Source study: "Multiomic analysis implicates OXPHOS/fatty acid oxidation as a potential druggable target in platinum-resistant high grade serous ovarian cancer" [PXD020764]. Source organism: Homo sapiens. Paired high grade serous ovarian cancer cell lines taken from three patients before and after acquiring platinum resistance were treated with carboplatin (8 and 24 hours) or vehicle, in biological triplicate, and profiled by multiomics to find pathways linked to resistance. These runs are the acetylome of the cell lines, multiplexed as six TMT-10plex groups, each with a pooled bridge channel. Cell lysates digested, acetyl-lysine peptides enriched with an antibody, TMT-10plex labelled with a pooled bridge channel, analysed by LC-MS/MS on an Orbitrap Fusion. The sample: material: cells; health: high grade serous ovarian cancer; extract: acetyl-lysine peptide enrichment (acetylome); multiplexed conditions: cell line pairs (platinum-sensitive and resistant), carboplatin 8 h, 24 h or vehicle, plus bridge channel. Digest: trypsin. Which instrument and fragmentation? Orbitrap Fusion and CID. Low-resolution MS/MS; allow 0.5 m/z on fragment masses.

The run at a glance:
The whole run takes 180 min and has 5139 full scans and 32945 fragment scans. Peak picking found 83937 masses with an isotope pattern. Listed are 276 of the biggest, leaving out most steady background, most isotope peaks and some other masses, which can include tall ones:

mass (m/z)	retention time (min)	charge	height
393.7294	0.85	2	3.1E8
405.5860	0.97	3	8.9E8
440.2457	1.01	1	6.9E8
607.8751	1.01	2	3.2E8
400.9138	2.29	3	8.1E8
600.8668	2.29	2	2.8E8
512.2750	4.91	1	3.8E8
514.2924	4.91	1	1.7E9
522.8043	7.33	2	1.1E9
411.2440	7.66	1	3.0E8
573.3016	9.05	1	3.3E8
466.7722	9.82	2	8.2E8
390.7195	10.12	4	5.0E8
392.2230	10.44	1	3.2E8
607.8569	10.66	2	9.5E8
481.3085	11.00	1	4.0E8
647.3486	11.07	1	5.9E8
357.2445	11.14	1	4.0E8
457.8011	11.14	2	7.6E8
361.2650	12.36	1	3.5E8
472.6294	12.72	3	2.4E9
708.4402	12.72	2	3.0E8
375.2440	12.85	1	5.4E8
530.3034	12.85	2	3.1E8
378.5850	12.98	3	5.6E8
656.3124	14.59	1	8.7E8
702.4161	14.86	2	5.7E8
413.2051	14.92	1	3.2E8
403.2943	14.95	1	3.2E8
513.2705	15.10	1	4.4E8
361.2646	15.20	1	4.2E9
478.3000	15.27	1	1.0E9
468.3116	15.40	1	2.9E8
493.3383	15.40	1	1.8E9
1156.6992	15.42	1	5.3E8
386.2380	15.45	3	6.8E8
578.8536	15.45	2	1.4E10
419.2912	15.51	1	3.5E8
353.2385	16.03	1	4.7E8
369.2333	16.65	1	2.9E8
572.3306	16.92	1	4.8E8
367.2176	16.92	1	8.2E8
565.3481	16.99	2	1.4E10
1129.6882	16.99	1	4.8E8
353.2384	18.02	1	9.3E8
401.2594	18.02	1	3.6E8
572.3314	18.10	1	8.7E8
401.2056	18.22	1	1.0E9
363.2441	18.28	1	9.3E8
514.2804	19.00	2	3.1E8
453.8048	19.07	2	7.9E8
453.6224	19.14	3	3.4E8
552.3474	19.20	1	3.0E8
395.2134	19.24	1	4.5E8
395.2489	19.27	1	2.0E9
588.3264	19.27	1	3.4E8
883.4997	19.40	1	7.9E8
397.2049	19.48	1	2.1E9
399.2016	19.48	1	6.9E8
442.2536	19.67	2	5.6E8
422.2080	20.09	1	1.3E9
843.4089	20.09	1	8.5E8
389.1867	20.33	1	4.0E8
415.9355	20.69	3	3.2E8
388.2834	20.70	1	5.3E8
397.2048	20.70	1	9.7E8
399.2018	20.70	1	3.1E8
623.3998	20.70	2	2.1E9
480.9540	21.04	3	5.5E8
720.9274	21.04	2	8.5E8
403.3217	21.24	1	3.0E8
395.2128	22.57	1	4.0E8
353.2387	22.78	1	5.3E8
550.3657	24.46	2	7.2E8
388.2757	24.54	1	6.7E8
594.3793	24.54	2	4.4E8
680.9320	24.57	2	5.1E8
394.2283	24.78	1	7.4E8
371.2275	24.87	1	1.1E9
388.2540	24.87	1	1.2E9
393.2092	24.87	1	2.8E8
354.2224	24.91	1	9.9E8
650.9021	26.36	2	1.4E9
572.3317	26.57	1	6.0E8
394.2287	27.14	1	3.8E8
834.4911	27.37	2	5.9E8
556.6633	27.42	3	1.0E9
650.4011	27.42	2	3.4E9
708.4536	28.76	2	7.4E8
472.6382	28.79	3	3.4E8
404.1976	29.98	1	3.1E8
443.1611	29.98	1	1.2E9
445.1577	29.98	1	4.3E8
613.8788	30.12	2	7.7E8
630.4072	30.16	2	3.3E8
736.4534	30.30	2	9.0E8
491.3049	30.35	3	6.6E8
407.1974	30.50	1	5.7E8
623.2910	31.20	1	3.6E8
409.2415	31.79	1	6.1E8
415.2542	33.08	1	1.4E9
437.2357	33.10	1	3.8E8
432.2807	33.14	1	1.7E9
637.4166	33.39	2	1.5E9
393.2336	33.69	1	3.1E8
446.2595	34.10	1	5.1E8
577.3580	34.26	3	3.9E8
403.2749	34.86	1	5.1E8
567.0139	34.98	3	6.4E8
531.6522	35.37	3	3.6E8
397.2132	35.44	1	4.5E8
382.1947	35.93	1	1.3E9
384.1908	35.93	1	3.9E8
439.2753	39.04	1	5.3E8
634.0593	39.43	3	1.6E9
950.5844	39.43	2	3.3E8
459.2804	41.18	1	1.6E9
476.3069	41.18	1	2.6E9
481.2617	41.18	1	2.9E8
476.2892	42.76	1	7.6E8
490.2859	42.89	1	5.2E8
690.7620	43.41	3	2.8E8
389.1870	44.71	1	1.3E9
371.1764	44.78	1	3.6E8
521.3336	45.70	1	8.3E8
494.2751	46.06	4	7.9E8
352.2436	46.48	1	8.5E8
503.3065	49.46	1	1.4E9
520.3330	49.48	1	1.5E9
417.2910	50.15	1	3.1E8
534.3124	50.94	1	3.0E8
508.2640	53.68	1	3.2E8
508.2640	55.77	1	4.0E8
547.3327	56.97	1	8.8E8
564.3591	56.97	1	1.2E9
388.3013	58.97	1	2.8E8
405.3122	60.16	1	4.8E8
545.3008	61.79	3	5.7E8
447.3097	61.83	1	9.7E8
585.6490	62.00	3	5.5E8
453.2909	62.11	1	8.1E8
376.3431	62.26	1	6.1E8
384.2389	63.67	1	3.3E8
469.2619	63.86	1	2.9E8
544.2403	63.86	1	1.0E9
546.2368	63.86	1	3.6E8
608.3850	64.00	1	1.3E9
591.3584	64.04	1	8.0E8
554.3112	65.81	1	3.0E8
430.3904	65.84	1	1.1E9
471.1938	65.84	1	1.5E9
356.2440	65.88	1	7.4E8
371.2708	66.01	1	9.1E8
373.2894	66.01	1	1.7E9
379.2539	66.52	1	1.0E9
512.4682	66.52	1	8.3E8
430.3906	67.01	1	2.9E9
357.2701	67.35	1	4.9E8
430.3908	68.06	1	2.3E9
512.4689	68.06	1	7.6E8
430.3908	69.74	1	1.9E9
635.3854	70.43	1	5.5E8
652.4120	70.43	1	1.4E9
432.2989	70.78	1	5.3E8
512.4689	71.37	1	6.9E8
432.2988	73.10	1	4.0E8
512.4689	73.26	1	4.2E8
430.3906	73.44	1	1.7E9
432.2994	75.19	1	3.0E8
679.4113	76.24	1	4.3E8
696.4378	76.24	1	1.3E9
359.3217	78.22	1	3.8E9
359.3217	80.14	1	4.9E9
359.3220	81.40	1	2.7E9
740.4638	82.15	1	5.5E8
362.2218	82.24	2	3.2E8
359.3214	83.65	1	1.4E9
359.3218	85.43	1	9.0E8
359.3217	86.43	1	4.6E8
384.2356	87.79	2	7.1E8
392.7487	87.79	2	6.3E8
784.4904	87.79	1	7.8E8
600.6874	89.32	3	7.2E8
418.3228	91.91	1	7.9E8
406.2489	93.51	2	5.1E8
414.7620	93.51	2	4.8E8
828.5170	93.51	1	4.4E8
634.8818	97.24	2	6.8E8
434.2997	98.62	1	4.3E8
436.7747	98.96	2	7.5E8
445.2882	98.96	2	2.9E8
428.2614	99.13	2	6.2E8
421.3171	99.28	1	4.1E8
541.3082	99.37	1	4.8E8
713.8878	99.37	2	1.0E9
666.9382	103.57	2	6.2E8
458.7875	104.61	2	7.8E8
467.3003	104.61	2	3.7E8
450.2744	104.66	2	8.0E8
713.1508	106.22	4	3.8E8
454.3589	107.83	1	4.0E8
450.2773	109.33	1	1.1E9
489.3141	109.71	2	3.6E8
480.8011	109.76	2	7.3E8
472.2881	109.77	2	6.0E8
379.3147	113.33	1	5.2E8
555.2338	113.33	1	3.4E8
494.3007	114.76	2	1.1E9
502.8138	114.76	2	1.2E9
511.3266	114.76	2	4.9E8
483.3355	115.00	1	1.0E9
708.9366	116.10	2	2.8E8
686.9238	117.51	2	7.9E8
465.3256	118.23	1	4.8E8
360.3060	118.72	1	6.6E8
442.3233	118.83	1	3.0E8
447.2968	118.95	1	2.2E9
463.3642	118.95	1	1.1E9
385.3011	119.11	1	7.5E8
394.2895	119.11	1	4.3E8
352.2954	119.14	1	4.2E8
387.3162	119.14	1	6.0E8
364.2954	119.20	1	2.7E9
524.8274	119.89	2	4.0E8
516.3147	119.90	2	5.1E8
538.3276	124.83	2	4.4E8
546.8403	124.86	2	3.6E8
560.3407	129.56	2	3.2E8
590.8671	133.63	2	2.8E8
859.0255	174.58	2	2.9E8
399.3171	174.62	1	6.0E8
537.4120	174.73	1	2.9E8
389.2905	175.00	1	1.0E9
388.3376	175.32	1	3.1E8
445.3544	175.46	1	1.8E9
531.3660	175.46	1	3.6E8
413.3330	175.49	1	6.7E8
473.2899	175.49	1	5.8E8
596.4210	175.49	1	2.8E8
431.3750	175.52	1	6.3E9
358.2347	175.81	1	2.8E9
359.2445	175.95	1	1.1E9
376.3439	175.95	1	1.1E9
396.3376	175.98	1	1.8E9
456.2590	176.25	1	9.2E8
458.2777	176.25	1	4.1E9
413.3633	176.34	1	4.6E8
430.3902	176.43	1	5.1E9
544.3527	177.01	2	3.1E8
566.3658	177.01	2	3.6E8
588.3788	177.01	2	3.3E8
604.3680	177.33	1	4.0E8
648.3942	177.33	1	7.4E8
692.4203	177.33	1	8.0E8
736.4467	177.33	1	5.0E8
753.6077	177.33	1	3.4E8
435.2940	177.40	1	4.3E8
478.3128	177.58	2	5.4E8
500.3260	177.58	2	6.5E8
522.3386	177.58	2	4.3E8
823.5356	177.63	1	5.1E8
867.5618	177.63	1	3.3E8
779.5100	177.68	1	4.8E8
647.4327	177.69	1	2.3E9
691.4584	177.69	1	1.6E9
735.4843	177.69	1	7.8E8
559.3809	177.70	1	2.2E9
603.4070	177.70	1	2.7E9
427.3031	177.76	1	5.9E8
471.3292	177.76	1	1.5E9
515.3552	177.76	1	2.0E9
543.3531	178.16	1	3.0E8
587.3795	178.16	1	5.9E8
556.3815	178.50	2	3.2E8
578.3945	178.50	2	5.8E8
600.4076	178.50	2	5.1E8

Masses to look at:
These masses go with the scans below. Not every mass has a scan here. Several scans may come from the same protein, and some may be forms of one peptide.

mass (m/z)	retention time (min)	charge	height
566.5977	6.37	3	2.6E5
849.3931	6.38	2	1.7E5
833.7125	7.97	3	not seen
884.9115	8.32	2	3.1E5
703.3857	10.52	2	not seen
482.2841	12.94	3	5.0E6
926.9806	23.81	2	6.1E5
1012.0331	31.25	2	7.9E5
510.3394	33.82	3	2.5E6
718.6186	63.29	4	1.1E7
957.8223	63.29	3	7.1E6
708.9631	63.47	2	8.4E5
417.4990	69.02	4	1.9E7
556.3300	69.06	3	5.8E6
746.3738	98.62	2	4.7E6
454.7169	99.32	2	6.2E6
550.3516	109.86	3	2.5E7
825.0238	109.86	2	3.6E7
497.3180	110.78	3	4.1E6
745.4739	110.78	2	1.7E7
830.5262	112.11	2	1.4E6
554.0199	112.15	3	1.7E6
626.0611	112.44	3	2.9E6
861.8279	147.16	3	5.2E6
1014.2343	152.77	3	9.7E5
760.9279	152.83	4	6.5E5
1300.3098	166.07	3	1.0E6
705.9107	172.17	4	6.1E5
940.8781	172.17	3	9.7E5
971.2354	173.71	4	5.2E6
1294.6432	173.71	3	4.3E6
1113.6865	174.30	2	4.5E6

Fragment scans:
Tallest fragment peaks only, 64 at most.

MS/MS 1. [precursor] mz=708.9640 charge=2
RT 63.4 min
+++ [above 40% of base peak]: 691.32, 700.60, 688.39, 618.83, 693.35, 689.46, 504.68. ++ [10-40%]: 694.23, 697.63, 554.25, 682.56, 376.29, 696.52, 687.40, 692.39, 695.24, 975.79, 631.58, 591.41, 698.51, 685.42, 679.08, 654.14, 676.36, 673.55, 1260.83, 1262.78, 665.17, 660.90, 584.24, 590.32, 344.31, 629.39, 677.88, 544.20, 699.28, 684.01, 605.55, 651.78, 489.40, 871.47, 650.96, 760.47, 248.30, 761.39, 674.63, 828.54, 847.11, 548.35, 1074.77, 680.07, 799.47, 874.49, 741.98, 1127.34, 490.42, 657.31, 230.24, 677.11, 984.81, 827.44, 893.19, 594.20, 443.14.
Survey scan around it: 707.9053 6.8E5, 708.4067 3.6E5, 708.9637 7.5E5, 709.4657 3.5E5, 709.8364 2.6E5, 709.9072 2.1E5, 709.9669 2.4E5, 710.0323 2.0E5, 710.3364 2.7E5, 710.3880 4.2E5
Call: [+229.1629]-NVTLK[+42.0106]TIK[+229.1629] (fairly confident, 90%)
Explained peaks:
376.29 → y1
489.40 → y2
590.32 → y3
760.47 → y4
344.31 → b1
443.14 → b2
544.20 → b3
657.31 → b4
827.44 → b5

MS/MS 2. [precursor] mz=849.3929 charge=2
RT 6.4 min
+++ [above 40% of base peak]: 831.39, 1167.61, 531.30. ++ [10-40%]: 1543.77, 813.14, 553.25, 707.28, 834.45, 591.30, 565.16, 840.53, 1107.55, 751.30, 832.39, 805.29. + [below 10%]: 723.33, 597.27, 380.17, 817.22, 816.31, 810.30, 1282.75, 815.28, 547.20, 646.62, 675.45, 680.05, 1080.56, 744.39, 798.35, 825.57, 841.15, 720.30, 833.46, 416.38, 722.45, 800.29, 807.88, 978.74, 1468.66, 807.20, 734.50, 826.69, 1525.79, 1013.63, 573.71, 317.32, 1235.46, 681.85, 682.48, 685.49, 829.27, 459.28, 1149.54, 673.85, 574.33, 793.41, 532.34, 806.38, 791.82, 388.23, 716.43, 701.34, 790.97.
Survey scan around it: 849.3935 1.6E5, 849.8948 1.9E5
Call: [+229.1629]-SVDSGSSEEQGGSSR (confident, 99%)
Explained peaks:
591.30 → y6
720.30 → y7
1080.56 → y11
1167.61 → y12
1282.75 → y13
317.32 → b1
416.38 → b2
531.30 → b3
675.45 → b5
1107.55 → b9
1235.46 → b10
574.33 → y6-NH3
1149.54 → y12-H2O
744.39 → b6-H2O
734.50 → a6
831.39 → b7-H2O or y8-H2O
840.53 → precursor-H2O++
532.34 → b3 isotope

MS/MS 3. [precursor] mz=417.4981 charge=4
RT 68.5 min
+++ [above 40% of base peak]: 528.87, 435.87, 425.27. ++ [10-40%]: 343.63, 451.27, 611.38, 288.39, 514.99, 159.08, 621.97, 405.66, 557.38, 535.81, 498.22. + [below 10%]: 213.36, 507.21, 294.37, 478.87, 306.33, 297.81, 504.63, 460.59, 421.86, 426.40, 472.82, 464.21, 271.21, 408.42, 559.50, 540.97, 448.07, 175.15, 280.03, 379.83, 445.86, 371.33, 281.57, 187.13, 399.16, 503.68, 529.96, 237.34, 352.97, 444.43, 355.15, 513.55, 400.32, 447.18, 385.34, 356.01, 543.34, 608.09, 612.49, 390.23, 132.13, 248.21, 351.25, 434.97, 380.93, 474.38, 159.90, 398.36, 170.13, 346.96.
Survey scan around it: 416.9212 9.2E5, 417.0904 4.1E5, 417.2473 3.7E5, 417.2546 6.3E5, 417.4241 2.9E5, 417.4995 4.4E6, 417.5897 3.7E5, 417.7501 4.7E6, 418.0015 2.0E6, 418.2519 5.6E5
Call: [+229.1629]-K[+229.1629]PWWWHLR (confident, 99%)
Explained peaks:
175.15 → y1
288.39 → y2
425.27 → y3
213.36 → y3++
611.38 → y4
294.37 → b1++
435.87 → b3++
528.87 → b4++
621.97 → b5++
559.50 → a1
159.08 → W immonium
426.40 → y3 isotope
612.49 → y4 isotope

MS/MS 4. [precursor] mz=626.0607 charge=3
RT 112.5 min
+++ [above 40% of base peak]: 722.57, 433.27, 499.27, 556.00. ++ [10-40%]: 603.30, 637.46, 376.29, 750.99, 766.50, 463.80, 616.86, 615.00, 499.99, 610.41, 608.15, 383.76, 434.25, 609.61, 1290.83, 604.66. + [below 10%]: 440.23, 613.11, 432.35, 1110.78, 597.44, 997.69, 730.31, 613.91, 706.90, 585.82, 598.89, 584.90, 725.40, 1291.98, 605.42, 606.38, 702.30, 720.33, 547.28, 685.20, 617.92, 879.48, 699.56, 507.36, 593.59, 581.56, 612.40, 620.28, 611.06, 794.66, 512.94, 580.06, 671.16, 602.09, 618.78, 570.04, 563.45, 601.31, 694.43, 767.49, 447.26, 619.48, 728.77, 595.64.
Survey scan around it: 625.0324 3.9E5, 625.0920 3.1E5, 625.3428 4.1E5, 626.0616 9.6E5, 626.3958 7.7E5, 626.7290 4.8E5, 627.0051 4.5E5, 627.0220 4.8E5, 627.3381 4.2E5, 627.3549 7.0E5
Call: [+229.1629]-VANVSLLALYK[+42.0106]GK[+229.1629] (confident, 99%)
Explained peaks:
376.29 → y1
433.27 → y2
603.30 → y3
766.50 → y4
383.76 → y4++
879.48 → y5
440.23 → y5++
463.80 → b7++
997.69 → b8
499.27 → b8++
1110.78 → b9
556.00 → b9++
637.46 → b10++
722.57 → b11++
750.99 → b12++
434.25 → y2 isotope
767.49 → y4 isotope

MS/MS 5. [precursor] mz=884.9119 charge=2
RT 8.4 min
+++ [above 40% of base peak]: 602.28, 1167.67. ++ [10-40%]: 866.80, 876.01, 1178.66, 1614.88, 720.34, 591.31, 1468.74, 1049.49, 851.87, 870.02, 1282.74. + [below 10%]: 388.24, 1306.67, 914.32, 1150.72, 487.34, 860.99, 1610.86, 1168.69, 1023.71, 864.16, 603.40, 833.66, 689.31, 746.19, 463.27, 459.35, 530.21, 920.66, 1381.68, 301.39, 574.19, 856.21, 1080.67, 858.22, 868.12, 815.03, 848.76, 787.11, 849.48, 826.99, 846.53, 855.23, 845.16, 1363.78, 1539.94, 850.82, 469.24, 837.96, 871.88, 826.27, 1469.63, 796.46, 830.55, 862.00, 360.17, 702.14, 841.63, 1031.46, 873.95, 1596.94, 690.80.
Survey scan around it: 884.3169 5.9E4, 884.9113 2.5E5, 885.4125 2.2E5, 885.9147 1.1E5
Against scan 2, the neutral mass is about 71.04 Da heavier. Recurring here: that scan's y6, y7, y11, y12 and y13. Moved by the same mass: scan 2's b1 to 388.24 (b2 here), b2 to 487.34 (b3 here), b3 to 602.28 (b4 here), b9 to 1178.66 (b10 here), b10 to 1306.67 (b11 here).
Call: [+229.1629]-ASVDSGSSEEQGGSSR (confident, 99%)
Explained peaks:
463.27 → y5
591.31 → y6
720.34 → y7
849.48 → y8
1080.67 → y11
1167.67 → y12
1282.74 → y13
1381.68 → y14
1468.74 → y15
301.39 → b1
388.24 → b2
487.34 → b3
602.28 → b4
689.31 → b5
833.66 → b7
920.66 → b8
1049.49 → b9
1178.66 → b10
1306.67 → b11
1031.46 → b9-H2O
360.17 → a2
459.35 → a3
876.01 → precursor-H2O++
603.40 → b4 isotope
1168.69 → y12 isotope
1469.63 → y15 isotope

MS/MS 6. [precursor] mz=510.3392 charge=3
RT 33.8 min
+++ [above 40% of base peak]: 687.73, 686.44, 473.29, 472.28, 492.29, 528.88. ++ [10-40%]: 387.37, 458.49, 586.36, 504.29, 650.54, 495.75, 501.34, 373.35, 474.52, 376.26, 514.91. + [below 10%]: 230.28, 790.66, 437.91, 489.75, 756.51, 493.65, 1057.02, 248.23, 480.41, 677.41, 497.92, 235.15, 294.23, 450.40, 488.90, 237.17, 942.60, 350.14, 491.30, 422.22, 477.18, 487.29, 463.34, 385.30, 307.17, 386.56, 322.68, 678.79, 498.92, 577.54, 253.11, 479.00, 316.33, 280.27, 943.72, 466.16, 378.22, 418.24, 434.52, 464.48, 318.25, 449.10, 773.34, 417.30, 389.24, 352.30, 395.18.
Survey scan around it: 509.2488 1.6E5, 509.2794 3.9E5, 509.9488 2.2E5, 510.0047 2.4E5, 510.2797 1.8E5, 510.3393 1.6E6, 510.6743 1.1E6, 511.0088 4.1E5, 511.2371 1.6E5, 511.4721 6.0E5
Call: [+229.1629]-K[+229.1629]GEK[+42.0106]LPK[+229.1629] (confident, 99%)
Explained peaks:
376.26 → y1
473.29 → y2
237.17 → y2++
586.36 → y3
756.51 → y4
942.60 → y6
322.68 → b2++
387.37 → b3++
528.88 → b5++
577.54 → b6++
472.28 → b4++ or y6++
504.29 → precursor-H2O+++

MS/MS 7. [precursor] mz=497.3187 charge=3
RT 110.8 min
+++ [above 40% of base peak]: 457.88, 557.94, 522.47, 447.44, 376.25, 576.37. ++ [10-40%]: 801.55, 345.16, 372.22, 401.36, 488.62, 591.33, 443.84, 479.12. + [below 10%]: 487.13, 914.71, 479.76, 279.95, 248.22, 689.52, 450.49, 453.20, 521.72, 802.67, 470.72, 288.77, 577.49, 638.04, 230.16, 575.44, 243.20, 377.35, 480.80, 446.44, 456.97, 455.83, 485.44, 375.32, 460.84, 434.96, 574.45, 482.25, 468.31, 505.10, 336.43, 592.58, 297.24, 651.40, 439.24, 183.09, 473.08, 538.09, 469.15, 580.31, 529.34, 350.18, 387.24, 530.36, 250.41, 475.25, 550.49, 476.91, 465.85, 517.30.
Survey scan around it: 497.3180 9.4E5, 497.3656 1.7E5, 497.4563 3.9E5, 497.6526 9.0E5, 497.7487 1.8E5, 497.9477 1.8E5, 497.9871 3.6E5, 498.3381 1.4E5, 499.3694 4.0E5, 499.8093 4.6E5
Call: [+229.1629]-TLFPLIEAK[+229.1629] (confident, 99%)
Explained peaks:
376.25 → y1
447.44 → y2
576.37 → y3
288.77 → y3++
689.52 → y4
450.49 → y6++
591.33 → b3
801.55 → b5
401.36 → b5++
914.71 → b6
457.88 → b6++
522.47 → b7++
557.94 → b8++
345.16 → y4++ or b4++
377.35 → y1 isotope
577.49 → y3 isotope

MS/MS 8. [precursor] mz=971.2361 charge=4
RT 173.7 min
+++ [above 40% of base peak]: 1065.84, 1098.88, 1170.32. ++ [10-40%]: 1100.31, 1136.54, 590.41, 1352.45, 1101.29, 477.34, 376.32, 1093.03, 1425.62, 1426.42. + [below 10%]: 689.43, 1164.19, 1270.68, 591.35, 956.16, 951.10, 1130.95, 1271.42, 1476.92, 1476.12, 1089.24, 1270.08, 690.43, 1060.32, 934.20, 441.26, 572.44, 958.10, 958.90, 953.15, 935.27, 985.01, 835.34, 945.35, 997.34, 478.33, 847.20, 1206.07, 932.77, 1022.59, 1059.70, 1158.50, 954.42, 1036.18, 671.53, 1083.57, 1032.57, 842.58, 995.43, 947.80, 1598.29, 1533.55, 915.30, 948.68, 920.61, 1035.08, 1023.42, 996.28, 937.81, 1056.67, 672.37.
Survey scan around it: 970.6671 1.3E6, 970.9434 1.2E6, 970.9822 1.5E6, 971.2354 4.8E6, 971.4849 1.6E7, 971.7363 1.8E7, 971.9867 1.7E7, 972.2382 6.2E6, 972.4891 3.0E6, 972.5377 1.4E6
Call: [+229.1629]-FSDAGQPMSFVLEFHFEPNEYFTNEVLTK[+229.1629] (fairly confident, 90%)
Explained peaks:
376.32 → y1
477.34 → y2
590.41 → y3
689.43 → y4
842.58 → y12++
835.34 → b6
1100.31 → b17++
1270.08 → b20++
1425.62 → b22++
572.44 → y3-H2O
671.53 → y4-H2O
478.33 → y2 isotope
591.35 → y3 isotope
690.43 → y4 isotope

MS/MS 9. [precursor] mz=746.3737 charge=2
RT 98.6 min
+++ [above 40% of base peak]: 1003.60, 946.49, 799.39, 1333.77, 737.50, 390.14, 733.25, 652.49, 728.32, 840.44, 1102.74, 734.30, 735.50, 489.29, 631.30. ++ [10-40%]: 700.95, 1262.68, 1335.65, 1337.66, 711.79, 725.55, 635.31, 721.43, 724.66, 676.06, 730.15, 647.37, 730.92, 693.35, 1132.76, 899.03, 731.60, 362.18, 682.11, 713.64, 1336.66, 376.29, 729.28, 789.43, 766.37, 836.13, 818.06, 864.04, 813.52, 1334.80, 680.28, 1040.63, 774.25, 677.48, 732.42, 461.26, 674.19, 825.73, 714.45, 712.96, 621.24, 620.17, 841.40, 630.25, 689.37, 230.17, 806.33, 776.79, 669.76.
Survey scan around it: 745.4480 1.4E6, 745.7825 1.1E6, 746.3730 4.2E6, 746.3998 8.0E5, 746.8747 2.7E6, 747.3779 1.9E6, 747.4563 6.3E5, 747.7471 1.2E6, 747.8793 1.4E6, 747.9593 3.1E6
Call: [+229.1629]-C[+57.0215]VYFFWQGR (confident, 99%)
Explained peaks:
693.35 → y5
840.44 → y6
1003.60 → y7
1102.74 → y8
390.14 → b1
489.29 → b2
652.49 → b3
799.39 → b4
946.49 → b5
1132.76 → b6
362.18 → a1
461.26 → a2
737.50 → precursor-H2O++
841.40 → y6 isotope

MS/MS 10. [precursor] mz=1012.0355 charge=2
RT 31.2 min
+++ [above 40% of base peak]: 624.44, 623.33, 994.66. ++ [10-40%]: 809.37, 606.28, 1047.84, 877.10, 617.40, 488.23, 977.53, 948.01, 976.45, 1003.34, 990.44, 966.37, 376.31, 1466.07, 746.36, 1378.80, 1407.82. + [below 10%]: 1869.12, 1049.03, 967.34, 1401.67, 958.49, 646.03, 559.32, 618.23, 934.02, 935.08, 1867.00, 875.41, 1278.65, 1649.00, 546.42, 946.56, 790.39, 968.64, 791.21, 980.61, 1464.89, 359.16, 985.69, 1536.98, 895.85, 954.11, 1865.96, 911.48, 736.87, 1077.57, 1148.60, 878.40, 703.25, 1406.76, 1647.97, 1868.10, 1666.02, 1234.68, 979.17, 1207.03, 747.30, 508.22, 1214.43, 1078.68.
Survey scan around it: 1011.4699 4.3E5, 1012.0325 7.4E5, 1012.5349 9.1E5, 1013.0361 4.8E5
Call: [+229.1629]-EEASGSSVTAEEAK[+42.0106]K[+229.1629] (confident, 99%)
Explained peaks:
376.31 → y1
546.42 → y2
617.40 → y3
746.36 → y4
875.41 → y5
946.56 → y6
1464.89 → y12
359.16 → b1
488.23 → b2
559.32 → b3
703.25 → b5
790.39 → b6
976.45 → b8
1077.57 → b9
1148.60 → b10
1406.76 → b12
958.49 → b8-H2O
1003.34 → precursor-H2O++
618.23 → y3 isotope
747.30 → y4 isotope

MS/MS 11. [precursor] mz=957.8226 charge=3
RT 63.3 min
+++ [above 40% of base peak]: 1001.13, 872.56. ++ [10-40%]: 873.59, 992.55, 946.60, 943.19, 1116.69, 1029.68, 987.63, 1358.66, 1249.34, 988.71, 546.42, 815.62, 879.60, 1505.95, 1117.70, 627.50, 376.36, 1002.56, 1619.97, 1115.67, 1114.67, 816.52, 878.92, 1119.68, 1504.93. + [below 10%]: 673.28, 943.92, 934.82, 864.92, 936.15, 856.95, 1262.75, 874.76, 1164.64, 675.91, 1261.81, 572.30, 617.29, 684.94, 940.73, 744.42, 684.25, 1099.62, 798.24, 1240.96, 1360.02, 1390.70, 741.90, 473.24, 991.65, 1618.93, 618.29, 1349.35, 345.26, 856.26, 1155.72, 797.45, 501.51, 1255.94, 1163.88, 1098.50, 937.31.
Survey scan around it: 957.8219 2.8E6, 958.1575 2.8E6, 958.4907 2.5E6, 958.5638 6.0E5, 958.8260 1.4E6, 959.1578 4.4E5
Call: [+229.1629]-DQVTAQEIFQDNHEDGPTAK[+42.0106]K[+229.1629] (confident, 99%)
Explained peaks:
376.36 → y1
546.42 → y2
815.62 → y5
987.63 → y7
1116.69 → y8
627.50 → y9++
741.90 → y11++
879.60 → y13++
936.15 → y14++
345.26 → b1
473.24 → b2
572.30 → b3
1114.67 → b8
1261.81 → b9
1504.93 → b11
1618.93 → b12
943.19 → b14++
1163.88 → b19++
1099.62 → y8-NH3
872.56 → y6 or b6
816.52 → y5 isotope
1117.70 → y8 isotope

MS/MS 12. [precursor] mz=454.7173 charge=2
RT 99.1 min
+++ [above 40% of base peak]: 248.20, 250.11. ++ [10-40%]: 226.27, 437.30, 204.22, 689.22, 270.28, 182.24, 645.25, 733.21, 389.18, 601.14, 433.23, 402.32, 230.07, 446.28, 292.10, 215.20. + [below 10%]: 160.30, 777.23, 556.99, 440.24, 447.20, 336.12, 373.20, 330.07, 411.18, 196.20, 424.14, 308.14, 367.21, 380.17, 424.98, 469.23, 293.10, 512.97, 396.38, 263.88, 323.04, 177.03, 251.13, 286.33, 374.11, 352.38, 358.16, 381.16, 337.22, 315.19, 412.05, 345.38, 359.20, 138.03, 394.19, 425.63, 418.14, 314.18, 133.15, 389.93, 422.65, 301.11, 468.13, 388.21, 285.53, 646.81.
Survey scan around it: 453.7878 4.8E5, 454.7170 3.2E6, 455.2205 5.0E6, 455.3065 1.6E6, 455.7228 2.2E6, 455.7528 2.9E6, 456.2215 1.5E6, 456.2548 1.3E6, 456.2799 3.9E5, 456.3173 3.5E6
Call: unknown

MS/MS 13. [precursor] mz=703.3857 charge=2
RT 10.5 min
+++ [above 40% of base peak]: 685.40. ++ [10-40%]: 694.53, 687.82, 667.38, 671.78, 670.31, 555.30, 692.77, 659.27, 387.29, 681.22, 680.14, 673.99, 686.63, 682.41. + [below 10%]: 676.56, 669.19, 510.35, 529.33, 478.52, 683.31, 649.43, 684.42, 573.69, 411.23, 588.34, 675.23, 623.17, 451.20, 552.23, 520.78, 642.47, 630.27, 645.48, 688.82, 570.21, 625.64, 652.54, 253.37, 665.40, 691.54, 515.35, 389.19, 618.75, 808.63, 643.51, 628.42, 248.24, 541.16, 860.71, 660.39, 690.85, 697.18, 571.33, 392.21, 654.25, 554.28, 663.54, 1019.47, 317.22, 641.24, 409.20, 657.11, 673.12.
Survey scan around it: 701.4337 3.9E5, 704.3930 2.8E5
Call: no peptide assigned

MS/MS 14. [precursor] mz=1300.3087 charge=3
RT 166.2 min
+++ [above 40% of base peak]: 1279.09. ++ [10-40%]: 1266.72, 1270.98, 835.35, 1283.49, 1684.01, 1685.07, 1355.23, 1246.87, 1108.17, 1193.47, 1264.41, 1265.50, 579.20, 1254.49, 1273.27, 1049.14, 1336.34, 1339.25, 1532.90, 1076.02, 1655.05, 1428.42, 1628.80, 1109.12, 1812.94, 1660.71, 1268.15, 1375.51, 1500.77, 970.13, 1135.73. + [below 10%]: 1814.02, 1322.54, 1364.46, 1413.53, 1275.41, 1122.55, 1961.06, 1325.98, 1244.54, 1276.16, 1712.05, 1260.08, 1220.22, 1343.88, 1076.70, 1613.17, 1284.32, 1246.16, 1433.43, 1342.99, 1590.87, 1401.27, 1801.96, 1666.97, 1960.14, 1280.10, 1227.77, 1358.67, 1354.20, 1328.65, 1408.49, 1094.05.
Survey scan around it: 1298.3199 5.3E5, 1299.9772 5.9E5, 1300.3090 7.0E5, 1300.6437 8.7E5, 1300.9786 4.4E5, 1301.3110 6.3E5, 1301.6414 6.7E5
Call: [+229.1629]-FSDAGQPM[+15.9949]SFVLEFHFEPNEYFTNEVLTK[+229.1629] with an M+1 precursor (fairly confident, 85%)
Explained peaks:
1343.88 → y9
1684.01 → y12
1812.94 → y13
1960.14 → y14
1049.14 → y15++
1122.55 → y16++
1660.71 → y26++
579.20 → b3
835.35 → b6
1801.96 → b14
970.13 → b15++
1108.17 → b17++
1433.43 → b22++
1666.97 → y12-NH3
1401.27 → y21-H2O++
1655.05 → b26++ or b13
1685.07 → y12 isotope
1814.02 → y13 isotope
1961.06 → y14 isotope

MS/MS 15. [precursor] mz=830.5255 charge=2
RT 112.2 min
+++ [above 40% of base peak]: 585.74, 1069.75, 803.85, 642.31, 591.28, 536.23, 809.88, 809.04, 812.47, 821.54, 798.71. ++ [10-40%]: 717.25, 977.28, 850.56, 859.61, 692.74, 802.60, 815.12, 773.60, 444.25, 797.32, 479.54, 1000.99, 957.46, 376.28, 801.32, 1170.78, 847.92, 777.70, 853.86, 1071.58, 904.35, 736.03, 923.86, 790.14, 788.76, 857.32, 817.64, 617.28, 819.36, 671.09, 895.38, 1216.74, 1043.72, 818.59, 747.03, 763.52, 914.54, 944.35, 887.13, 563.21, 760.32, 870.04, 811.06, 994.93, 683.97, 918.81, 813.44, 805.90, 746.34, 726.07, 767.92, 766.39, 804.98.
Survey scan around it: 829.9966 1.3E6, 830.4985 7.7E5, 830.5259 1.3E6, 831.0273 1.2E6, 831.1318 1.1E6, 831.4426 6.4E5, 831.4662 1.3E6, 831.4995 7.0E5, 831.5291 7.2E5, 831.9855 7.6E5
Against scan 7, the neutral mass is about 170.10 Da heavier. Shared peaks include that scan's b3, b5, b6 and y1. Moved by the same mass: scan 7's y2 to 617.28 (y3 here), y3 to 746.34 (y4 here), y4 to 859.61 (y5 here).
Call: [+229.1629]-TLFPLIEAK[+42.0106]K[+229.1629] (confident, 98%)
Explained peaks:
376.28 → y1
617.28 → y3
746.34 → y4
859.61 → y5
1069.75 → y7
1216.74 → y8
444.25 → b2
591.28 → b3
801.32 → b5
914.54 → b6
1043.72 → b7
821.54 → precursor-H2O++

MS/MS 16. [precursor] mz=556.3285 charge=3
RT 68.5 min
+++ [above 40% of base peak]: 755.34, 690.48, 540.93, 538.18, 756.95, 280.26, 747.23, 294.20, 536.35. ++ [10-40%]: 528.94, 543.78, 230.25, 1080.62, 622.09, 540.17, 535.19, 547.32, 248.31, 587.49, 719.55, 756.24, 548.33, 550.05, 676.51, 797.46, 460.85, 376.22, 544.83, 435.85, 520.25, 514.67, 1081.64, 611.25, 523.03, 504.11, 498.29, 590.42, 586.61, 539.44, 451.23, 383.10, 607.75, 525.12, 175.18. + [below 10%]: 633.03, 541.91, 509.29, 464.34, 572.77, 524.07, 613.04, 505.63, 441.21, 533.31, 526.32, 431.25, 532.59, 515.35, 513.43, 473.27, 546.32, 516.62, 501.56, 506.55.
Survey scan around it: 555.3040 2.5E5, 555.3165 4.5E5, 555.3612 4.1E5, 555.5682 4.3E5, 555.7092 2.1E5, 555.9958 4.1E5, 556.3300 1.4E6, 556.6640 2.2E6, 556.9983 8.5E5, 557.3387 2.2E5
Same neutral mass as scan 3, at another charge and at about the same time. Recurring here: scan 3's b1++, b3++, b4++, b5++, y1 and y4.
Call: [+229.1629]-K[+229.1629]PWWWHLR (confident, 99%)
Explained peaks:
175.18 → y1
611.25 → y4
797.46 → y5
1080.62 → y7
540.93 → y7++
587.49 → b1
294.20 → b1++
435.85 → b3++
528.94 → b4++
622.09 → b5++
690.48 → b6++
460.85 → b6+++
747.23 → b7++
613.04 → b5-H2O++
1081.64 → y7 isotope

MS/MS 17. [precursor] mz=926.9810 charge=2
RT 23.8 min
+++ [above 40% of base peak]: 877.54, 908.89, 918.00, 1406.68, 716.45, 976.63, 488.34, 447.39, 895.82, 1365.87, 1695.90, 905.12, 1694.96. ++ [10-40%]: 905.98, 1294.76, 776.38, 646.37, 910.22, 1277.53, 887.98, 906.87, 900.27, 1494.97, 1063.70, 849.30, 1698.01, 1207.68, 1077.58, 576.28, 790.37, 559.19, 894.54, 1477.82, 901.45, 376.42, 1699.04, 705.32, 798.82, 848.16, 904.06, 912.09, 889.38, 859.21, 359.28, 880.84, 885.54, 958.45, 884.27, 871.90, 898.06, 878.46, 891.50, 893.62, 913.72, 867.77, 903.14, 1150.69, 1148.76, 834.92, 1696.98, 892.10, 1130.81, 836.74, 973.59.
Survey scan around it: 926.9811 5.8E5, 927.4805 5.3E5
Relative to scan 10, the neutral mass is about 170.11 Da lighter. Recurring here: that scan's b1, b2, b6, b9, b10, b12 and y1. Shifted by that mass: scan 10's y3 to 447.39 (y2 here), y5 to 705.32 (y4 here), y6 to 776.38 (y5 here), y12 to 1294.76 (y11 here).
Call: [+229.1629]-EEASGSSVTAEEAK[+229.1629] (confident, 99%)
Explained peaks:
376.42 → y1
447.39 → y2
705.32 → y4
776.38 → y5
877.54 → y6
976.63 → y7
1063.70 → y8
1150.69 → y9
1207.68 → y10
1294.76 → y11
1365.87 → y12
1494.97 → y13
359.28 → b1
488.34 → b2
646.37 → b4
790.37 → b6
1077.58 → b9
1148.76 → b10
1406.68 → b12
958.45 → b8-H2O
576.28 → y3 or y9++
1477.82 → b13 or y13-NH3
918.00 → precursor-H2O++
878.46 → y6 isotope

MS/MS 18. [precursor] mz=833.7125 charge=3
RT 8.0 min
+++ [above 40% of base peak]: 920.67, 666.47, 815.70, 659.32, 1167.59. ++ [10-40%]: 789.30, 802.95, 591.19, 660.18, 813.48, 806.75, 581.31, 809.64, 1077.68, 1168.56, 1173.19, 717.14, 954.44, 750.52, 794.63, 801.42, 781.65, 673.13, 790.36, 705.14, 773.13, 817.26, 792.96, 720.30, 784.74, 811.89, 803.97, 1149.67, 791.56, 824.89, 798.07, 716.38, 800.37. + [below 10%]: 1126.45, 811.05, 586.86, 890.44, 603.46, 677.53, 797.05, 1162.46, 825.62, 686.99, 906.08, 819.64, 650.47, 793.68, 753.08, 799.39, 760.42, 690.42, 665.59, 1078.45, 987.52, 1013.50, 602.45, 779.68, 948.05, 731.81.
Call: [+229.1629]-DQADGSRASVDSGSSEEQGGSSR with an M+1 precursor (confident, 99%)
Explained peaks:
591.19 → y6
720.30 → y7
1167.59 → y12
920.67 → y19++
1077.68 → y22++
659.32 → b4
716.38 → b5
666.47 → b11++
825.62 → b15++
954.44 → b17++
1162.46 → b22++
660.18 → b4 isotope
1168.56 → y12 isotope

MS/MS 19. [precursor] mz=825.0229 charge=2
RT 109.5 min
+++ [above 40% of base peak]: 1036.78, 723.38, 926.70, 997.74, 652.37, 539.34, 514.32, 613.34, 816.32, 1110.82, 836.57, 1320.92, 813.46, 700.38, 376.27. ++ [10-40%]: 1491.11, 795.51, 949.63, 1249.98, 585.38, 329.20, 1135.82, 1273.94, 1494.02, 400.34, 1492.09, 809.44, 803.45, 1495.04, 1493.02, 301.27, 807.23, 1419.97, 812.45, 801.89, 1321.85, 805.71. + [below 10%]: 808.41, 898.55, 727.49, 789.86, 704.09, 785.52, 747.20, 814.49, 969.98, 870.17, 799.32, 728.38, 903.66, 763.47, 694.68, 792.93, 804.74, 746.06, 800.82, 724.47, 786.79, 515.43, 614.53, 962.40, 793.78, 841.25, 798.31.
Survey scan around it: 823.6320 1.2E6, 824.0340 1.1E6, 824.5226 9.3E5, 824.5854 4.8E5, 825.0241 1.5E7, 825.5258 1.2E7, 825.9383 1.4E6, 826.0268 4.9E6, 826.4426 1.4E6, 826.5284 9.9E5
Compared with scan 4, the neutral mass is about 227.13 Da lighter. The peaks in common include scan 4's b8, b9 and y1. Shifted by that mass: that scan's y4 to 539.34 (y2 here), y5 to 652.37 (y3 here).
Call: [+229.1629]-VANVSLLALYK[+229.1629] (confident, 99%)
Explained peaks:
376.27 → y1
539.34 → y2
652.37 → y3
723.38 → y4
836.57 → y5
949.63 → y6
1036.78 → y7
1135.82 → y8
1249.98 → y9
1320.92 → y10
329.20 → b1
400.34 → b2
514.32 → b3
613.34 → b4
700.38 → b5
813.46 → b6
926.70 → b7
997.74 → b8
1110.82 → b9
1273.94 → b10
795.51 → b6-H2O
301.27 → a1
585.38 → a4
785.52 → a6
898.55 → a7
816.32 → precursor-H2O++
515.43 → b3 isotope
614.53 → b4 isotope
724.47 → y4 isotope
814.49 → b6 isotope
1321.85 → y10 isotope

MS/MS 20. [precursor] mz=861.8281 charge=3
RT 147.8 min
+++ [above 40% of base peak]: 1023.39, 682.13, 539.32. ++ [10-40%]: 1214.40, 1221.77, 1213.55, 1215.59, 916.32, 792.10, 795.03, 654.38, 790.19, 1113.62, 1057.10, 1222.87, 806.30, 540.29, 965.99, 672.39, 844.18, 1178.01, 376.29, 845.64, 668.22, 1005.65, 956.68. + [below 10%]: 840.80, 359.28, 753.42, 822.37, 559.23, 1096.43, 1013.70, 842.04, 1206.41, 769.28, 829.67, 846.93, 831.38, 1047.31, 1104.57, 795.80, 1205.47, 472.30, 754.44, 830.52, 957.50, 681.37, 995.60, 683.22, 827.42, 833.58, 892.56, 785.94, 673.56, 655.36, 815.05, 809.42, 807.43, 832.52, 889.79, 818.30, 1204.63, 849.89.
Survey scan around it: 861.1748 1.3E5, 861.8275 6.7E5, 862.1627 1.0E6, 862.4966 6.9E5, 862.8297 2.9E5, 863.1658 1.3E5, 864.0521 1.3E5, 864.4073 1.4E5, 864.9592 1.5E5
Call: [+229.1629]-EISLWFK[+229.1629]PEELVDYK[+229.1629] (confident, 99%)
Explained peaks:
376.29 → y1
539.32 → y2
654.38 → y3
753.42 → y4
995.60 → y6
1221.77 → y8
790.19 → y9++
1113.62 → y14++
472.30 → b2
559.23 → b3
672.39 → b4
1005.65 → b6
682.13 → b7++
795.03 → b9++
916.32 → b11++
965.99 → b12++
1023.39 → b13++
1204.63 → y8-NH3
785.94 → b9-H2O++
359.28 → b1 or y1-NH3
956.68 → y11++ or b12-H2O++
540.29 → y2 isotope
655.36 → y3 isotope
673.56 → b4 isotope
1222.87 → y8 isotope

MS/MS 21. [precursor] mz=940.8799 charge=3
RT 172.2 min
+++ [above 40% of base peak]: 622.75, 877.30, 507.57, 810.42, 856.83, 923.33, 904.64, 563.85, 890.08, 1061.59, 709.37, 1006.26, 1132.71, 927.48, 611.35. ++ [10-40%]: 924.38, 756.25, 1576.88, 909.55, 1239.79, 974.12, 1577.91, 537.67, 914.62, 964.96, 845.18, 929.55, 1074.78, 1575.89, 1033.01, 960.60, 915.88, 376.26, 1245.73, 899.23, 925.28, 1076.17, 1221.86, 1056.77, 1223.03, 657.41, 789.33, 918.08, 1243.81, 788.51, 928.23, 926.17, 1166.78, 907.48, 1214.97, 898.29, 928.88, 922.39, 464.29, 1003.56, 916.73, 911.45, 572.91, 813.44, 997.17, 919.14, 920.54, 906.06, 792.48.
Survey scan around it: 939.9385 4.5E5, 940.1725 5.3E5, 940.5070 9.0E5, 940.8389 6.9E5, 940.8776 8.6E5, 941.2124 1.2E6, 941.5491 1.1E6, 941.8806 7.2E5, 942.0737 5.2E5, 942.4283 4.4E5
Call: [+229.1629]-LAATAVGGGFFLLQLANHTGYIK[+229.1629] (confident, 99%)
Explained peaks:
376.26 → y1
709.37 → y4
810.42 → y5
1061.59 → y7
1132.71 → y8
1245.73 → y9
1033.01 → y17++
1239.79 → y22++
657.41 → b5
813.44 → b7
927.48 → b9
464.29 → b9++
611.35 → b11++
1575.89 → b14
788.51 → b14++
845.18 → b15++
1006.26 → b18++
1056.77 → b19++
1166.78 → b21++
997.17 → b18-H2O++
1076.17 → b20-H2O++
1576.88 → b14 isotope

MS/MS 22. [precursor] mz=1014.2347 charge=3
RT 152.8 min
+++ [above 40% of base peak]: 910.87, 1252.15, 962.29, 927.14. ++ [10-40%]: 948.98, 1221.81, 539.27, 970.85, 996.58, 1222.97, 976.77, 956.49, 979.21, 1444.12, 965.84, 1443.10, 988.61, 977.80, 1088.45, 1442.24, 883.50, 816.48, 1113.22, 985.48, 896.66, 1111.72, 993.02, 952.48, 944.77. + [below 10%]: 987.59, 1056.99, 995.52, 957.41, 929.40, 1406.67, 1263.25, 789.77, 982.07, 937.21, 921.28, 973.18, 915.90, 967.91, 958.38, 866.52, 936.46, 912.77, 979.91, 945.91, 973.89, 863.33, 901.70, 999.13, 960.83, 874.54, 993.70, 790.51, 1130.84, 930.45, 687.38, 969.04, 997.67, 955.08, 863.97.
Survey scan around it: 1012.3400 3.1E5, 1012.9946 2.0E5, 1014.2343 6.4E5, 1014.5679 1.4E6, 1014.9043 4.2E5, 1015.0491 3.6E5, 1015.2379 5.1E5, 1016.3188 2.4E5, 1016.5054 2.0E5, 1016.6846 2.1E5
Against scan 20, the neutral mass is about 457.22 Da heavier. The peaks in common include scan 20's y2, y6, y8 and y14++. Shifted by that mass, divided by the ion's charge: that scan's b2 to 929.40 (b6 here), b7++ to 910.87 (b11++ here), b13++ to 1252.15 (b17++ here).
Call: [+229.1629]-SAEK[+42.0106]EISLWFK[+229.1629]PEELVDYK[+229.1629] (confident, 99%)
Explained peaks:
539.27 → y2
866.52 → y5
995.52 → y6
1221.81 → y8
956.49 → y11++
1056.99 → y13++
1113.22 → y14++
687.38 → b4
816.48 → b5
929.40 → b6
910.87 → b11++
1088.45 → b14++
1252.15 → b17++
1111.72 → b8-H2O
988.61 → a7
930.45 → b6 isotope
1222.97 → y8 isotope

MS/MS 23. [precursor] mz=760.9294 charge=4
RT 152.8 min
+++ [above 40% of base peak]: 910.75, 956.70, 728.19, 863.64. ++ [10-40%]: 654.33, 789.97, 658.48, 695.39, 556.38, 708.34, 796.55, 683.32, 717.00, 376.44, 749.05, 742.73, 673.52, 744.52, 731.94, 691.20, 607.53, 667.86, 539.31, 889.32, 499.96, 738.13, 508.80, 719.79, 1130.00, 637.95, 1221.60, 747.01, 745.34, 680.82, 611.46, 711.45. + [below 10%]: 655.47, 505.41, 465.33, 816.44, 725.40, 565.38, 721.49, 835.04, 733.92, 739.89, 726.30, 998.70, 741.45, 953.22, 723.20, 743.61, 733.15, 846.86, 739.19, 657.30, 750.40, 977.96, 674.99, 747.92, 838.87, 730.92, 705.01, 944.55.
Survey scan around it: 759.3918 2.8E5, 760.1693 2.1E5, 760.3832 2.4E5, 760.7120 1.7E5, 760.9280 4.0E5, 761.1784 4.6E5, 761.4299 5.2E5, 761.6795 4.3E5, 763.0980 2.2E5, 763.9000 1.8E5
The same neutral mass as scan 22, at another charge and at about the same time. Recurring here: scan 22's b5, b11++, y2, y8 and y11++.
Call: [+229.1629]-SAEK[+42.0106]EISLWFK[+229.1629]PEELVDYK[+229.1629] (confident, 99%)
Explained peaks:
376.44 → y1
539.31 → y2
654.33 → y3
1221.60 → y8
611.46 → y8++
789.97 → y9++
863.64 → y10++
956.70 → y11++
705.01 → y13+++
742.73 → y14+++
816.44 → b5
465.33 → b6++
508.80 → b7++
565.38 → b8++
658.48 → b9++
731.94 → b10++
910.75 → b11++
607.53 → b11+++
796.55 → b16+++
835.04 → b17+++
889.32 → b18+++
655.47 → y3 isotope

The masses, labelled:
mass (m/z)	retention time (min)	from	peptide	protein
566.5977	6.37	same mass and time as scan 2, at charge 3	[+229.1629]-SVDSGSSEEQGGSSR	PIGR
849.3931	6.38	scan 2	[+229.1629]-SVDSGSSEEQGGSSR	PIGR
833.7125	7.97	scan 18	[+229.1629]-DQADGSRASVDSGSSEEQGGSSR with an M+1 precursor	PIGR
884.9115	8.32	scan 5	[+229.1629]-ASVDSGSSEEQGGSSR	PIGR
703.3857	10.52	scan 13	unknown	-
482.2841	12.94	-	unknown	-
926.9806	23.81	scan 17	[+229.1629]-EEASGSSVTAEEAK[+229.1629]	XRCC5
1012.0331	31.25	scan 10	[+229.1629]-EEASGSSVTAEEAK[+42.0106]K[+229.1629]	XRCC5
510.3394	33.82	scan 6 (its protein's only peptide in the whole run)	[+229.1629]-K[+229.1629]GEK[+42.0106]LPK[+229.1629]	HMGN4 (rests on one peptide)
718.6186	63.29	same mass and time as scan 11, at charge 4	[+229.1629]-DQVTAQEIFQDNHEDGPTAK[+42.0106]K[+229.1629]	XRCC5
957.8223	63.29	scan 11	[+229.1629]-DQVTAQEIFQDNHEDGPTAK[+42.0106]K[+229.1629]	XRCC5
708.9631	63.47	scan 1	[+229.1629]-NVTLK[+42.0106]TIK[+229.1629]	NAP1L1 (or a close relative)
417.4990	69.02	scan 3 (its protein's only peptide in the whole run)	[+229.1629]-K[+229.1629]PWWWHLR	CBS (rests on one peptide)
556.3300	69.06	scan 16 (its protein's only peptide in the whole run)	[+229.1629]-K[+229.1629]PWWWHLR	CBS (rests on one peptide)
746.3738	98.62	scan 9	[+229.1629]-C[+57.0215]VYFFWQGR	SVIL
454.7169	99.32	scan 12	unknown	-
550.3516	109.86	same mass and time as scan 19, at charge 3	[+229.1629]-VANVSLLALYK[+229.1629]	RPS23
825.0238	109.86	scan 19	[+229.1629]-VANVSLLALYK[+229.1629]	RPS23
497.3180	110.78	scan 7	[+229.1629]-TLFPLIEAK[+229.1629]	XRCC5
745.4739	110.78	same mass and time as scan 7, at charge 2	[+229.1629]-TLFPLIEAK[+229.1629]	XRCC5
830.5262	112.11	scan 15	[+229.1629]-TLFPLIEAK[+42.0106]K[+229.1629]	XRCC5
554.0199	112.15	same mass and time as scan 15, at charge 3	[+229.1629]-TLFPLIEAK[+42.0106]K[+229.1629]	XRCC5
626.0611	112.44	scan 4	[+229.1629]-VANVSLLALYK[+42.0106]GK[+229.1629]	RPS23
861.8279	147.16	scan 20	[+229.1629]-EISLWFK[+229.1629]PEELVDYK[+229.1629]	NME2
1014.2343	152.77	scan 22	[+229.1629]-SAEK[+42.0106]EISLWFK[+229.1629]PEELVDYK[+229.1629]	NME2
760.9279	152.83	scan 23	[+229.1629]-SAEK[+42.0106]EISLWFK[+229.1629]PEELVDYK[+229.1629]	NME2
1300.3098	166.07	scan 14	[+229.1629]-FSDAGQPM[+15.9949]SFVLEFHFEPNEYFTNEVLTK[+229.1629] with an M+1 precursor	NAP1L1
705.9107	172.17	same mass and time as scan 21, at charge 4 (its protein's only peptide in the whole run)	[+229.1629]-LAATAVGGGFFLLQLANHTGYIK[+229.1629]	FUNDC2 (rests on one peptide)
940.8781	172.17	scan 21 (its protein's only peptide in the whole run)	[+229.1629]-LAATAVGGGFFLLQLANHTGYIK[+229.1629]	FUNDC2 (rests on one peptide)
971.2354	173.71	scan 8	[+229.1629]-FSDAGQPMSFVLEFHFEPNEYFTNEVLTK[+229.1629]	NAP1L1
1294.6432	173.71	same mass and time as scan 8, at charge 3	[+229.1629]-FSDAGQPMSFVLEFHFEPNEYFTNEVLTK[+229.1629]	NAP1L1
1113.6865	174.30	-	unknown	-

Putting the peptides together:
- Scans 1, 8 and 14: 2 peptides of Nucleosome assembly protein 1-like 1 (NAP1L1, P55209). These scans cover residues 203-231 and 267-274 of its 391 residues. 1 of the peptides could also come from a close relative.
- Scans 2, 5 and 18: 3 peptides of Polymeric immunoglobulin receptor (PIGR, P01833). These scans cover residues 616-638 of its 764 residues.
- Scans 4 and 19: 2 peptides of Small ribosomal subunit protein uS12 (RPS23, P62266). These scans cover residues 125-137 of its 143 residues.
- Scans 7, 10, 11, 15 and 17: 5 peptides of X-ray repair cross-complementing protein 5 (XRCC5, P13010). These scans cover residues 535-544, 546-566 and 689-703 of its 732 residues.
- Scans 20, 22 and 23: 2 peptides of Nucleoside diphosphate kinase B (NME2, P22392). These scans cover residues 125-143 of its 152 residues.